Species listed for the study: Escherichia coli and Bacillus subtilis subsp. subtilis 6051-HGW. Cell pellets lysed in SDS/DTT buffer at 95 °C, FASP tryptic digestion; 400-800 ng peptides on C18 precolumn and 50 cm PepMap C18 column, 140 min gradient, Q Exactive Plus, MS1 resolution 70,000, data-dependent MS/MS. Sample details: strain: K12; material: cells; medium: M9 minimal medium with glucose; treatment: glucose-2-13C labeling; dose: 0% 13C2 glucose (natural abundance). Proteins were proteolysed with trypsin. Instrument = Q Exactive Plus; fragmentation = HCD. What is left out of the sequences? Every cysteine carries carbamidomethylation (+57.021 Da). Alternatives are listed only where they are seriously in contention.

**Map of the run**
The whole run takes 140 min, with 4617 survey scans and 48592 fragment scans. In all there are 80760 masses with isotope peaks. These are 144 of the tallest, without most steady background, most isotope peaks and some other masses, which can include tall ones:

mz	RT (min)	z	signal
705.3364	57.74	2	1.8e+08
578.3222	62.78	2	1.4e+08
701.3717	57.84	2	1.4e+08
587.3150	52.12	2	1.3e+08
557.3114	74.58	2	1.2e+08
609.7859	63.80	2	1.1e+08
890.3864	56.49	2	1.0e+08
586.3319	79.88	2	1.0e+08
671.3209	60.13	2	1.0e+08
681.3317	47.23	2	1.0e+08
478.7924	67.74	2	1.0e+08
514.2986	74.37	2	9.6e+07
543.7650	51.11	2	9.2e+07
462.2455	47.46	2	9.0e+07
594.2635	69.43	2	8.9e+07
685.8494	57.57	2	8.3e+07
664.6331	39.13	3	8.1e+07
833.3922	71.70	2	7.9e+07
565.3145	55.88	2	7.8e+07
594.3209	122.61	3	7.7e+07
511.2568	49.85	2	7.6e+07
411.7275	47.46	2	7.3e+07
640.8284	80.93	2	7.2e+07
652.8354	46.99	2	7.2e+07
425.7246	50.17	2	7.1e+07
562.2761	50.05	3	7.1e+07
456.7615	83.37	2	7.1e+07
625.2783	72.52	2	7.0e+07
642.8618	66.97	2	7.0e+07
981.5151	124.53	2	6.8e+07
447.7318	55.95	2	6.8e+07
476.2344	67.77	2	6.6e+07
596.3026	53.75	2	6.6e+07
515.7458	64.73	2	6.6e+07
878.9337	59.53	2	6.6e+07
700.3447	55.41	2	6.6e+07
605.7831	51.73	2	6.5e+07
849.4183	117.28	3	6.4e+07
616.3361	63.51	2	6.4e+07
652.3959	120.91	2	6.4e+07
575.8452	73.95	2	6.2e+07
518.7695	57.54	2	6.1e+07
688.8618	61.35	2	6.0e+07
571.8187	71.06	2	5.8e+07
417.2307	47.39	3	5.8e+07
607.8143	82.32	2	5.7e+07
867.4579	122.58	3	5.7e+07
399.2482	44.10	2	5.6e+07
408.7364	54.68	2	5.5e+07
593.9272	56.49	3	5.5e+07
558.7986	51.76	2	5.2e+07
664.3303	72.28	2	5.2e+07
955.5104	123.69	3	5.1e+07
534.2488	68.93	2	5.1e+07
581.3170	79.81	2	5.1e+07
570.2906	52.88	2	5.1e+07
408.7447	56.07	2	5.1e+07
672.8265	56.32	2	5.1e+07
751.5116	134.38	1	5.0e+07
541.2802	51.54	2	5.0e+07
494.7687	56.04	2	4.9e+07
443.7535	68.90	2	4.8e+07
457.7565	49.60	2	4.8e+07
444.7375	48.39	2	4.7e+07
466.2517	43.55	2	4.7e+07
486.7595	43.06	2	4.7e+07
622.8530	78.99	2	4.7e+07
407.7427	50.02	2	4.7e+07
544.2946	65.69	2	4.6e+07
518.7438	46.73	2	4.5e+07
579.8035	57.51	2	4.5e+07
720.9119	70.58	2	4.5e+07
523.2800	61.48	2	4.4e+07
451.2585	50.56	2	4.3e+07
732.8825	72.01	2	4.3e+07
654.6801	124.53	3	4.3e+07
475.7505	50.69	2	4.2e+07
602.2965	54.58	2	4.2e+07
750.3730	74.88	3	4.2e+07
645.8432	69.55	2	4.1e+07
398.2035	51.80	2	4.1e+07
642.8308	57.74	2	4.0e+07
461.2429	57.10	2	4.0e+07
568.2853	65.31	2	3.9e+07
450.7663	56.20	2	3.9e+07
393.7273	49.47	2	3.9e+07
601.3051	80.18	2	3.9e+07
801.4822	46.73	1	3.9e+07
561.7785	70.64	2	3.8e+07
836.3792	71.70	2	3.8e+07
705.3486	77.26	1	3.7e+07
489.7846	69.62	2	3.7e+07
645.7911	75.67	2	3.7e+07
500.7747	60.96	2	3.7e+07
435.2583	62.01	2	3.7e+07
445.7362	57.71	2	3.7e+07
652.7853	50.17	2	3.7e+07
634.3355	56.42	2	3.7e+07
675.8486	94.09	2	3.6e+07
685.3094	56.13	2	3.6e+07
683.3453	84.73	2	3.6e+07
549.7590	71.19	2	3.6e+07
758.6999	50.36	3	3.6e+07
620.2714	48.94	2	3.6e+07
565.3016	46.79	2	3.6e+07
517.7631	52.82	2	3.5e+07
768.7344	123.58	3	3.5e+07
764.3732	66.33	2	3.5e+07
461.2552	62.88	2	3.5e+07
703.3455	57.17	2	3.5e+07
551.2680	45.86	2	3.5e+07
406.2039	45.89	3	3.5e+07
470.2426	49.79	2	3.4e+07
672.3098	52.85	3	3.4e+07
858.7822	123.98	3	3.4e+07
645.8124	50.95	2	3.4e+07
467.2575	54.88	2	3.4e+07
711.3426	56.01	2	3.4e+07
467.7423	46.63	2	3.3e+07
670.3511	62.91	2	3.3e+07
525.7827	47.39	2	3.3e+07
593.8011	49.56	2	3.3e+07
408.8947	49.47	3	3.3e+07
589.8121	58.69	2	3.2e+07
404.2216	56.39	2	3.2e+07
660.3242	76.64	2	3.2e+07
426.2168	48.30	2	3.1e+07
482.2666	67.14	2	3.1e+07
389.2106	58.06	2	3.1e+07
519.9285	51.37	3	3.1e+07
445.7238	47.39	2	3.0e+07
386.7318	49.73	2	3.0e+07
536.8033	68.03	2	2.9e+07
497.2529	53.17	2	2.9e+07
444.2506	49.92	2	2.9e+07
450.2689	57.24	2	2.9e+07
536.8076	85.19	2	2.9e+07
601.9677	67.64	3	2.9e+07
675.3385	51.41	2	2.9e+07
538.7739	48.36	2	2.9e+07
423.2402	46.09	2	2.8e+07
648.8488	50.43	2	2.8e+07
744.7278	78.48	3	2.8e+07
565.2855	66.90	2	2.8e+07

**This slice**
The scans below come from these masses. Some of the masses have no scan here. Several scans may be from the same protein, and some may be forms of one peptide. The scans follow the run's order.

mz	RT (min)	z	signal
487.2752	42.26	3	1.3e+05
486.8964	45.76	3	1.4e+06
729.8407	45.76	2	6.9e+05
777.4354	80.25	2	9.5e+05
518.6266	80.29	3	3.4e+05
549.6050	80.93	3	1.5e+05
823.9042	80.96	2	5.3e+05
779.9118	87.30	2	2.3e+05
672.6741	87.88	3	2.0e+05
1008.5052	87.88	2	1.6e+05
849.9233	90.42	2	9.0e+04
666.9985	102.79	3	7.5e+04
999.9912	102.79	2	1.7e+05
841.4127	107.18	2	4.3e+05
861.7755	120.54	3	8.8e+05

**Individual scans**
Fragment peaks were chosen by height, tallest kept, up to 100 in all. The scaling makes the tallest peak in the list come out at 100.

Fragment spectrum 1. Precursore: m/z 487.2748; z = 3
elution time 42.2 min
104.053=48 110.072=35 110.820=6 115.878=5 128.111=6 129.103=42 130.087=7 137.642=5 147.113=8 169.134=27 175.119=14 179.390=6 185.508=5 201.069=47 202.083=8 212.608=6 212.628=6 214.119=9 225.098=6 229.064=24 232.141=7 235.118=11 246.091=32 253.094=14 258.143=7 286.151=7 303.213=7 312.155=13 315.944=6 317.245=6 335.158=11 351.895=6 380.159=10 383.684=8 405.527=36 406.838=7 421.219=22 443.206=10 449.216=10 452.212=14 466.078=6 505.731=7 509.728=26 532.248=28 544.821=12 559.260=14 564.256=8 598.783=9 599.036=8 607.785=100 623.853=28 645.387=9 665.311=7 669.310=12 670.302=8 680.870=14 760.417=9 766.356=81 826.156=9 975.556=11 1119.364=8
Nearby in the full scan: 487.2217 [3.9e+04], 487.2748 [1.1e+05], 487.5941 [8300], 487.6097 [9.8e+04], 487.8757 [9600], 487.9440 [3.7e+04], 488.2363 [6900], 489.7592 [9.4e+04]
First choice: VNSALSKDEQIKK, 90%
Assigned peaks:
129.103	y(1)-H2O
130.087	y(1)-NH3
147.113	y(1)
214.119	b(2)
544.821	y(9)++
623.853	y(11)++
645.387	y(5)
680.870	y(12)++
760.417	y(6)
975.556	y(8)

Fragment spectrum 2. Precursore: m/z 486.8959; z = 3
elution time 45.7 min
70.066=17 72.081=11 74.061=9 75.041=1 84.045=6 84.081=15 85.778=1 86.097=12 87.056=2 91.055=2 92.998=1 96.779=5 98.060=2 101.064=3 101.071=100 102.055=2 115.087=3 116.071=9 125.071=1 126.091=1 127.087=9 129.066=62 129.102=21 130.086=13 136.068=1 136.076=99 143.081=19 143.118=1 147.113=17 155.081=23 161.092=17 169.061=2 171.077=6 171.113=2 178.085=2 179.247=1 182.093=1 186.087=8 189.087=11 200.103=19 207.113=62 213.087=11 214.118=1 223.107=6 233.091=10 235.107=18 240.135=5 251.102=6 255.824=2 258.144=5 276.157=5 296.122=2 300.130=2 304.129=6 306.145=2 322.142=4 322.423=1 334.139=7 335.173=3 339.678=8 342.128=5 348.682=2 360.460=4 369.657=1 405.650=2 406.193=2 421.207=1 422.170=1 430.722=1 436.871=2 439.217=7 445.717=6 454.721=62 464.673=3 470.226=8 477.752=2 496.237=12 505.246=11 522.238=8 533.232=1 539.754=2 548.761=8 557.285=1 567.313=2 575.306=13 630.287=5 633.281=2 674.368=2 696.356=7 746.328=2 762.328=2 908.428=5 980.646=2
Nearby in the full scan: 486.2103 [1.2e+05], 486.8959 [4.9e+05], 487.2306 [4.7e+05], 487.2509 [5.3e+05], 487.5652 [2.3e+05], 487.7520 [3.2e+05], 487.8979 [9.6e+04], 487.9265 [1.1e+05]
First choice: GAAYSTPDEKYEK, 99%
Assigned peaks:
70.066	imm. P
74.061	y(1)++
84.045	imm. E-H2O
84.081	imm. K-NH3
101.071	a(2)
102.055	imm. E
115.087	internal AA-CO
129.066	b(2)
129.102	y(1)-H2O
130.086	y(1)-NH3
136.076	imm. Y
143.081	internal AA
147.113	y(1)
161.092	internal ST-CO
171.077	internal ST-H2O
182.093	b(3)-H2O
189.087	internal ST
200.103	b(3)
207.113	internal AY-CO
213.087	internal PD
223.107	internal YS-CO
233.091	internal YS-H2O
235.107	internal AY
251.102	internal YS
258.144	y(2)-H2O
276.157	y(2)
304.129	internal AYS-H2O
306.145	internal AAY
322.142	internal AYS
339.678	y(5)-H2O++
342.128	internal PDE
348.682	y(5)++
406.193	y(6)++
421.207	y(3)-H2O
439.217	y(3)
445.717	y(7)-H2O++
454.721	y(7)++
470.226	internal PDEK
496.237	y(8)-H2O++
505.246	y(8)++
533.232	b(6)-H2O
539.754	y(9)-H2O++
548.761	y(9)++
567.313	y(4)
630.287	y(10)++
696.356	y(5)
762.328	internal PDEKYE
908.428	y(7)

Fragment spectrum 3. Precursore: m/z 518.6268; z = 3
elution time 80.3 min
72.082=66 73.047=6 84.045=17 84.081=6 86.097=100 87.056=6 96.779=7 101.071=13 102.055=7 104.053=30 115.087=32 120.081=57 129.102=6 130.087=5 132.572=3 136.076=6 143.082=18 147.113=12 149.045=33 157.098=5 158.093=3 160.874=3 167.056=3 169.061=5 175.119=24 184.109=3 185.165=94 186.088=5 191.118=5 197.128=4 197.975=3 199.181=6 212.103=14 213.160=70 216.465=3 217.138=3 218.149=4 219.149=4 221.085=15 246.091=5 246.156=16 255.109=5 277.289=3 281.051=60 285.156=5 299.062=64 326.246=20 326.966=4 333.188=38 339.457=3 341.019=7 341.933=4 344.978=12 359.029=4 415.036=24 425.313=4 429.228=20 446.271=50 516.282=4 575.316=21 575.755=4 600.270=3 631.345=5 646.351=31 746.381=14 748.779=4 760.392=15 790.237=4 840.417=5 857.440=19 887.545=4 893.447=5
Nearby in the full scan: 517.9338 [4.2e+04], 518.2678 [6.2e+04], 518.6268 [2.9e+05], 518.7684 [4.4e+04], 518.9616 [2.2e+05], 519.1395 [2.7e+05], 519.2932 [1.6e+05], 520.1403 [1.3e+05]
First choice: VLLVGQSPNAELSAR, 99%
Assigned peaks:
72.082	imm. V
84.045	imm. E-H2O
86.097	imm. L/I
87.056	imm. N
101.071	imm. Q
102.055	imm. E
129.102	internal VG-CO
157.098	internal VG
158.093	y(1)-NH3
175.119	y(1)
184.109	internal PN-CO
185.165	a(2)
186.088	internal GQ
212.103	internal PN
213.160	b(2)
246.156	y(2)
285.156	internal VGQ
326.246	b(3)
333.188	y(3)
425.313	b(4)
429.228	y(8)++
446.271	y(4)
575.316	y(5)
646.351	y(6)
760.392	y(7)
840.417	y(8)-NH3
857.440	y(8)

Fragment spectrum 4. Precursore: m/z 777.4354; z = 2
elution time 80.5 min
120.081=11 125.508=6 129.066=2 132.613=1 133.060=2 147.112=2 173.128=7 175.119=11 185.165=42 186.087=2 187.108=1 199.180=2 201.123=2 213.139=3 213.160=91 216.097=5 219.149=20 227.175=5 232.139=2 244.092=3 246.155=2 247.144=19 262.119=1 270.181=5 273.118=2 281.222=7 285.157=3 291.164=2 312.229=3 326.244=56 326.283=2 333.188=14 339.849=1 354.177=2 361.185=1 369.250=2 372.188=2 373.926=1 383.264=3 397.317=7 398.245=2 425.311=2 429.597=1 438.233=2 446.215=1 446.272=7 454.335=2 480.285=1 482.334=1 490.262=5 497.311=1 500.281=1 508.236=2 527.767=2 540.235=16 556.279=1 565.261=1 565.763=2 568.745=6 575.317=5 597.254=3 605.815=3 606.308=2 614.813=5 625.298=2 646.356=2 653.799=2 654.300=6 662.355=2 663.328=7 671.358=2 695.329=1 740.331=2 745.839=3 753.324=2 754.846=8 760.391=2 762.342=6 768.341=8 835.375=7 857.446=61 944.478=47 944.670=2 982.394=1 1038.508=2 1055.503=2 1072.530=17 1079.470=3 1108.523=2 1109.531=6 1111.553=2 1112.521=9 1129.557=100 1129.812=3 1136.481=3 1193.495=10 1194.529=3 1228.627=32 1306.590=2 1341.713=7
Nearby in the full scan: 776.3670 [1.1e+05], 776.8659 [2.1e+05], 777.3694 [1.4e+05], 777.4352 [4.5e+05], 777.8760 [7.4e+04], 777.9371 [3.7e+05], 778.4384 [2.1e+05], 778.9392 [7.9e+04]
Same neutral mass as scan 3, in a different charge state and at about the same time. Shared peaks include that scan's y(1), y(2), y(3), y(4), y(5), y(6), y(7) and y(8).
First choice: VLLVGQSPNAELSAR, 99%
Assigned peaks:
173.128	internal LS-CO
175.119	y(1)
185.165	a(2)
186.087	internal GQ
199.180	internal LL-CO
201.123	internal LS
213.160	b(2)
216.097	internal QS
227.175	internal LL
246.155	y(2)
270.181	internal LVG
273.118	internal GQS
285.157	internal VGQ
326.244	b(3)
333.188	y(3)
372.188	y(7)-NH3++
383.264	internal LLVG
397.317	a(4)
425.311	b(4)
446.272	y(4)
454.335	a(5)
482.334	b(5)
527.767	y(10)-H2O++
556.279	y(11)-H2O++
575.317	y(5)
605.815	y(12)-H2O++
606.308	y(12)-NH3++
614.813	y(12)++
646.356	y(6)
662.355	y(13)-H2O++
671.358	y(13)++
760.391	y(7)
857.446	y(8)
944.478	y(9)
1055.503	y(10)-NH3
1072.530	y(10)
1111.553	y(11)-H2O
1112.521	y(11)-NH3
1129.557	y(11)
1228.627	y(12)
1341.713	y(13)

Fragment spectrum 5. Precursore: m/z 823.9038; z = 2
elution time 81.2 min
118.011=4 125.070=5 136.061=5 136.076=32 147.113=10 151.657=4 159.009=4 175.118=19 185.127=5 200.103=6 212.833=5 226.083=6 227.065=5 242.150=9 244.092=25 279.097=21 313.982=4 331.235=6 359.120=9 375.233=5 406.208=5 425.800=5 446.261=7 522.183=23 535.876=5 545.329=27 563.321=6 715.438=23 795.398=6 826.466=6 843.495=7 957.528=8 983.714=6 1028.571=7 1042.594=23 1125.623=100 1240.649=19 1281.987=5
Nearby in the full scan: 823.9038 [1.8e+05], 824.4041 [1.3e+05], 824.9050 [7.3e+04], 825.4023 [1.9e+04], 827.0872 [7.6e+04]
First choice: YDQDPANQGIVDALK, 99%
Assigned peaks:
136.076	imm. Y
147.113	y(1)
185.127	internal AL
244.092	internal DQ
279.097	b(2)
331.235	y(3)
359.120	internal DQD
446.261	y(4)
522.183	b(4)
545.329	y(5)
563.321	y(11)++
715.438	y(7)
826.466	y(8)-NH3
843.495	y(8)
957.528	y(9)
1028.571	y(10)
1125.623	y(11)
1240.649	y(12)

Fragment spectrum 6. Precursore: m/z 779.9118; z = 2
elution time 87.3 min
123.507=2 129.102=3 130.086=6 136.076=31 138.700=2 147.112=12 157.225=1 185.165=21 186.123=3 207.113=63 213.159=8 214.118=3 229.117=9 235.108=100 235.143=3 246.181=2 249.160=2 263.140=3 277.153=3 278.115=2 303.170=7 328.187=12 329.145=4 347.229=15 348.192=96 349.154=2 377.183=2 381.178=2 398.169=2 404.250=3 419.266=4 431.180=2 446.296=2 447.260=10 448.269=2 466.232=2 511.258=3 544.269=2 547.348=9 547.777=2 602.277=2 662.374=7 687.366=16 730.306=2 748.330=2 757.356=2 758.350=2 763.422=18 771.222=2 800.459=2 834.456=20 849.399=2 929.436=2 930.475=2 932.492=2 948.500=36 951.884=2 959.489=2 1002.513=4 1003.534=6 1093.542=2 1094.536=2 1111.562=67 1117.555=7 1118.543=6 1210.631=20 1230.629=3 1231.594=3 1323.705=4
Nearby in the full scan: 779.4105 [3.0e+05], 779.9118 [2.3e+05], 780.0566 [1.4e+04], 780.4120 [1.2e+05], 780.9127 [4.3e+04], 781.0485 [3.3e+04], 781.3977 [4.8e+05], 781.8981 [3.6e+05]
First choice: AYLVYNATDTVTVK via the M+1 peak, 90%
Assigned peaks:
129.102	y(1)-H2O
130.086	y(1)-NH3
136.076	imm. Y
147.112	y(1)
185.165	internal LV-CO
207.113	a(2)
213.159	internal LV
235.108	b(2)
235.143	internal VY-CO
246.181	y(2)
249.160	internal YL-CO
263.140	internal VY
277.153	internal YL
278.115	internal YN
347.229	y(3)
348.192	b(3)
377.183	internal VYN
419.266	a(4)
446.296	y(4)
447.260	b(4)
547.348	y(5)
547.777	y(10)-NH3++
662.374	y(6)
763.422	y(7)
834.456	y(8)
948.500	y(9)
1093.542	y(10)-H2O
1111.562	y(10)
1210.631	y(11)
1323.705	y(12)
Likely also present: IDVLDSDIPADTGVK (2+), giving b(2) 229.117, b(3) 328.187, y(4) 404.250, y(7) 687.366, y(10) 1002.513, y(12) 1230.629

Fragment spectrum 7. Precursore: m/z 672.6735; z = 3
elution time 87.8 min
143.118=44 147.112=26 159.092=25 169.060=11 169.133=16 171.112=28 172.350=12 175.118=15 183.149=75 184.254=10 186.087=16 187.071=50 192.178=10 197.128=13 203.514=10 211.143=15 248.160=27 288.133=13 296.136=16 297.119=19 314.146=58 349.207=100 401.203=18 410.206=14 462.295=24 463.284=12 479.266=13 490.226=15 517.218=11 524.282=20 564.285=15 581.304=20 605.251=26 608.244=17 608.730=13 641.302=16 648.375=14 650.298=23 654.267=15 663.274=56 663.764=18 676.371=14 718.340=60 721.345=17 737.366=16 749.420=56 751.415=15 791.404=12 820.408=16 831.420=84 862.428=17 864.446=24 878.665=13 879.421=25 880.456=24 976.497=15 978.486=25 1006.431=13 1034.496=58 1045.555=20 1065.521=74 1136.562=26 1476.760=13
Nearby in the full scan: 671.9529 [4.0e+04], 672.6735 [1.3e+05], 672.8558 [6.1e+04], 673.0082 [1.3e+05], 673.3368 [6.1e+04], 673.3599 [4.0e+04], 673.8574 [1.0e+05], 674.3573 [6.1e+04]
First choice: QGQPIGLGEASNDTWITTK, 99%
Assigned peaks:
147.112	y(1)
159.092	imm. W
169.060	b(2)-NH3
183.149	internal PI-CO
186.087	b(2)
187.071	internal GE
211.143	internal PI
248.160	y(2)
288.133	internal TW
296.136	b(3)-H2O
297.119	b(3)-NH3
314.146	b(3)
349.207	y(3)
462.295	y(4)
524.282	b(5)
564.285	b(6)-NH3
581.304	b(6)
648.375	y(5)
676.371	b(7)-H2O
749.420	y(6)
751.415	b(8)
862.428	b(9)-H2O
864.446	y(7)
880.456	b(9)
978.486	y(8)
1065.521	y(9)
1136.562	y(10)
Likely also present: AVETLILDEADR (2+), giving b(2) 171.112, y(1) 175.118, b(4) 401.203, y(4) 490.226, y(5) 605.251, y(6) 718.340, y(7) 831.420, y(9) 1045.555

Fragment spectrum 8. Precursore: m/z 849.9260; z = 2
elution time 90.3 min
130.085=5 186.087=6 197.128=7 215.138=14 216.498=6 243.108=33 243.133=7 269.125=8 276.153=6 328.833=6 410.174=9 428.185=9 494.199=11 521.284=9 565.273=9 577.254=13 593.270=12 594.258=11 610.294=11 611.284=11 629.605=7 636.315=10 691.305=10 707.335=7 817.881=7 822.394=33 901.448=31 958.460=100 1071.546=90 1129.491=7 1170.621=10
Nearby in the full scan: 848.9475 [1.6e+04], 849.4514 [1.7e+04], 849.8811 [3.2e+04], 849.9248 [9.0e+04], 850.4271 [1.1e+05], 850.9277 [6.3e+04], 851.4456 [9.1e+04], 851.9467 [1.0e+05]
First choice: ANGANTVIGPLNWDEK, 99%
Assigned peaks:
130.085	y(1)-NH3
186.087	b(2)
243.108	b(3)
276.153	y(2)
410.174	b(5)-H2O
428.185	b(5)
577.254	y(4)
610.294	b(7)-H2O
611.284	b(7)-NH3
691.305	y(5)
901.448	y(7)
958.460	y(8)
1071.546	y(9)
1170.621	y(10)

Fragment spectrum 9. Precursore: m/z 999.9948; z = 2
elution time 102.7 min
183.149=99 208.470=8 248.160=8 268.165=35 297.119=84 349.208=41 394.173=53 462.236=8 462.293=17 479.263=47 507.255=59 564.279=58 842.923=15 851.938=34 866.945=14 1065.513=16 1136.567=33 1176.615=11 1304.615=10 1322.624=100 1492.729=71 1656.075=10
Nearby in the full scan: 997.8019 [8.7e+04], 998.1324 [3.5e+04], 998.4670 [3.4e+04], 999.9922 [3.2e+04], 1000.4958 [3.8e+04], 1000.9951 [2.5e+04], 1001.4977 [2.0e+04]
Against scan 7, the neutral mass is about 17.02 Da lighter. Recurring here: that scan's y(2), y(3), y(4), y(9) and y(10). Moved by the same mass: that scan's b(3) to 297.119, b(5) to 507.255, b(6) to 564.279.
First choice: (pyro)-QGQPIGLGEASNDTWITTK, 99%
Assigned peaks:
248.160	y(2)
268.165	internal PIG
297.119	b(3)
349.208	y(3)
394.173	b(4)
462.293	y(4)
479.263	a(5)
507.255	b(5)
564.279	b(6)
842.923	y(16)-H2O++
851.938	y(16)++
1065.513	y(9)
1136.567	y(10)
1304.615	y(12)-H2O
1322.624	y(12)
1492.729	y(14)

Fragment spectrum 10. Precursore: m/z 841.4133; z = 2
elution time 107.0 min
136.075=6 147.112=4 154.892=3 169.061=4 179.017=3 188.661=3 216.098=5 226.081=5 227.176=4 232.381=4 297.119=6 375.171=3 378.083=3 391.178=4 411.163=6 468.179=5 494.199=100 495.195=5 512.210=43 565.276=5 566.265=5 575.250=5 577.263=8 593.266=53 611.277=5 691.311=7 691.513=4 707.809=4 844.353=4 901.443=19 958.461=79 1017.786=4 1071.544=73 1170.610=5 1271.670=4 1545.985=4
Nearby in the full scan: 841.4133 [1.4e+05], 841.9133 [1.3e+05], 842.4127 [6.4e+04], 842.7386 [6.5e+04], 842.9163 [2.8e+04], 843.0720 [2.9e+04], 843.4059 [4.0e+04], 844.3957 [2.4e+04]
Compared with scan 8, the neutral mass is about 17.03 Da lighter. The peaks in common include that scan's y(4), y(5), y(7), y(8), y(9) and y(10). Shifted by that mass: that scan's b(2) to 169.061, b(3) to 226.081, b(5) to 411.163.
First choice: AN(-nh3)GANTVIGPLNWDEK, 70%
Assigned peaks:
147.112	y(1)
169.061	b(2)
216.098	internal NT
226.081	b(3)
297.119	b(4)
391.178	y(3)
411.163	b(5)
494.199	b(6)-H2O
512.210	b(6)
577.263	y(4)
593.266	b(7)-H2O
611.277	b(7)
691.311	y(5)
901.443	y(7)
958.461	y(8)
1071.544	y(9)
1170.610	y(10)
1271.670	y(11)

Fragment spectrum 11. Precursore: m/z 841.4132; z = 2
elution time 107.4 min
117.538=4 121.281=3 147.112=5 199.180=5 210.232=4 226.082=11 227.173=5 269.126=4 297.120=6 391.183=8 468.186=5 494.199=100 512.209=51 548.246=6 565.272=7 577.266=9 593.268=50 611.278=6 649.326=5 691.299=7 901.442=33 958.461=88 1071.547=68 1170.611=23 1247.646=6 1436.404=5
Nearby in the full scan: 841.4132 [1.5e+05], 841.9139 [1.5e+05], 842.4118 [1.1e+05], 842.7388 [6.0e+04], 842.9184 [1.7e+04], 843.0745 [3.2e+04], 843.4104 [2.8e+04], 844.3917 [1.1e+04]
Relative to scan 8, the neutral mass is about 17.03 Da lighter. Shared peaks include scan 8's y(4), y(5), y(7), y(8), y(9) and y(10). Shifted by that mass: scan 8's b(3) to 226.082.
First choice: AN(-nh3)GANTVIGPLNWDEK, 70%
Assigned peaks:
147.112	y(1)
226.082	b(3)
269.126	a(4)
297.120	b(4)
391.183	y(3)
494.199	b(6)-H2O
512.209	b(6)
577.266	y(4)
593.268	b(7)-H2O
611.278	b(7)
691.299	y(5)
901.442	y(7)
958.461	y(8)
1071.547	y(9)
1170.611	y(10)

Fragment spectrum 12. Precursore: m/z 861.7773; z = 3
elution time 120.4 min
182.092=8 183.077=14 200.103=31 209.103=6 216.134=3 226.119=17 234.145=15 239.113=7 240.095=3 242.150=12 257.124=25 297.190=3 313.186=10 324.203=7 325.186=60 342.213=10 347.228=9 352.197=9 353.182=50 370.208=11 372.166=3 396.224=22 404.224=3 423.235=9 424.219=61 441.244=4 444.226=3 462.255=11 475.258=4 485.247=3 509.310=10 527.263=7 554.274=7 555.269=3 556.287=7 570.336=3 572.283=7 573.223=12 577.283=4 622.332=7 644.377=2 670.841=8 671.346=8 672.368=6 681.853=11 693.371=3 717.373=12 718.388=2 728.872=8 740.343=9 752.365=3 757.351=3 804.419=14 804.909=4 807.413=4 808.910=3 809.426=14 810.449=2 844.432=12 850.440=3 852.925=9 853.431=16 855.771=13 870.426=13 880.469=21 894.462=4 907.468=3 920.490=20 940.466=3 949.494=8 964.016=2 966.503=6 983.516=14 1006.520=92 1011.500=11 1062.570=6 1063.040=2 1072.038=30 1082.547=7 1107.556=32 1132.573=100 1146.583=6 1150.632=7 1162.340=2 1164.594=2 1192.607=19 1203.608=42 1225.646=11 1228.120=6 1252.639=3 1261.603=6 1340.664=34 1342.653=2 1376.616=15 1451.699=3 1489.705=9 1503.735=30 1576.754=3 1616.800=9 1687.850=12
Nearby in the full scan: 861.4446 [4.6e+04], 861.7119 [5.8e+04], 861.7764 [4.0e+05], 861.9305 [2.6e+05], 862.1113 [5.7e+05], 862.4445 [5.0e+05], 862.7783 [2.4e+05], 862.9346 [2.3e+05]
First choice: QAGIAMPQVAIYHAPDINAFATGAR, 99%
Assigned peaks:
182.092	b(2)-H2O
183.077	b(2)-NH3
200.103	b(2)
209.103	internal HA
226.119	internal PQ
239.113	b(3)-H2O
240.095	b(3)-NH3
242.150	internal AGI
257.124	b(3)
313.186	internal AGIA
325.186	internal PQV
342.213	a(4)
352.197	b(4)-H2O
353.182	b(4)-NH3
370.208	b(4)
372.166	internal YHA
396.224	internal PQVA
404.224	y(4)
423.235	b(5)-H2O
424.219	b(5)-NH3
441.244	b(5)
475.258	y(5)
485.247	internal AIYH
509.310	internal PQVAI
554.274	b(6)-H2O
572.283	b(6)
622.332	y(6)
670.841	y(13)++
671.346	y(13)++ isotope
672.368	internal PQVAIY
681.853	b(13)-H2O++
693.371	y(7)
717.373	b(14)-H2O++
752.365	y(14)++
807.413	y(8)
808.910	y(15)++
844.432	y(16)++
855.771	p-H2O+++
920.490	y(9)
949.494	b(10)-H2O
1006.520	y(19)++
1062.570	b(11)-H2O
1063.040	y(20)-H2O++
1072.038	y(20)++
1107.556	y(21)++
1132.573	y(11)
1192.607	y(23)++
1203.608	y(12)
1225.646	b(12)-H2O
1228.120	y(24)++
1340.664	y(13)
1503.735	y(14)
1616.800	y(15)
1687.850	y(16)
Likely also present: DRGEDALIIYDDLSK (2+), giving y(2) 234.145, y(3) 347.228, y(4) 462.255, b(5) 573.223, y(5) 577.283, y(6) 740.343, b(7) 757.351, y(7) 853.431, b(8) 870.426, b(9) 983.516, b(10) 1146.583, y(10) 1150.632, b(11) 1261.603, b(13) 1489.705, b(14) 1576.754

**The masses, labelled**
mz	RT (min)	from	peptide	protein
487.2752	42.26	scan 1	VNSALSKDEQIKK	dolP
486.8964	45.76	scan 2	GAAYSTPDEKYEK	yidC
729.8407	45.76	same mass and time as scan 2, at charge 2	GAAYSTPDEKYEK	yidC
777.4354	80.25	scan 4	VLLVGQSPNAELSAR	dolP
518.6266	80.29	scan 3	VLLVGQSPNAELSAR	dolP
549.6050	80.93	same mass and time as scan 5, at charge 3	YDQDPANQGIVDALK	livK
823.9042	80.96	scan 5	YDQDPANQGIVDALK	livK
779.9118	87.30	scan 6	AYLVYNATDTVTVK via the M+1 peak	cirA
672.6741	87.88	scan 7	QGQPIGLGEASNDTWITTK	dolP
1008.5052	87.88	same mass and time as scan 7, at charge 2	QGQPIGLGEASNDTWITTK	dolP
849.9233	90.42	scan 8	ANGANTVIGPLNWDEK	livK
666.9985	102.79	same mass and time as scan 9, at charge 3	(pyro)-QGQPIGLGEASNDTWITTK	dolP
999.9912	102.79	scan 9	(pyro)-QGQPIGLGEASNDTWITTK	dolP
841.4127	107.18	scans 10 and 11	AN(-nh3)GANTVIGPLNWDEK (uncertain)	livK, if the peptide is right
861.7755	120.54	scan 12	QAGIAMPQVAIYHAPDINAFATGAR	htpX

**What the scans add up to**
- Scans 1, 3, 4, 7 and 9: 3 peptides of Outer membrane lipoprotein DolP (dolP, P64598). These scans cover residues 54-66, 79-93 and 113-131 of its 191 residues.
- Scans 5 and 8: 2 peptides of Leucine-specific-binding protein (livK, P04816). These scans cover residues 275-289 and 331-346 of its 369 residues. Scans 10 and 11 may belong here too.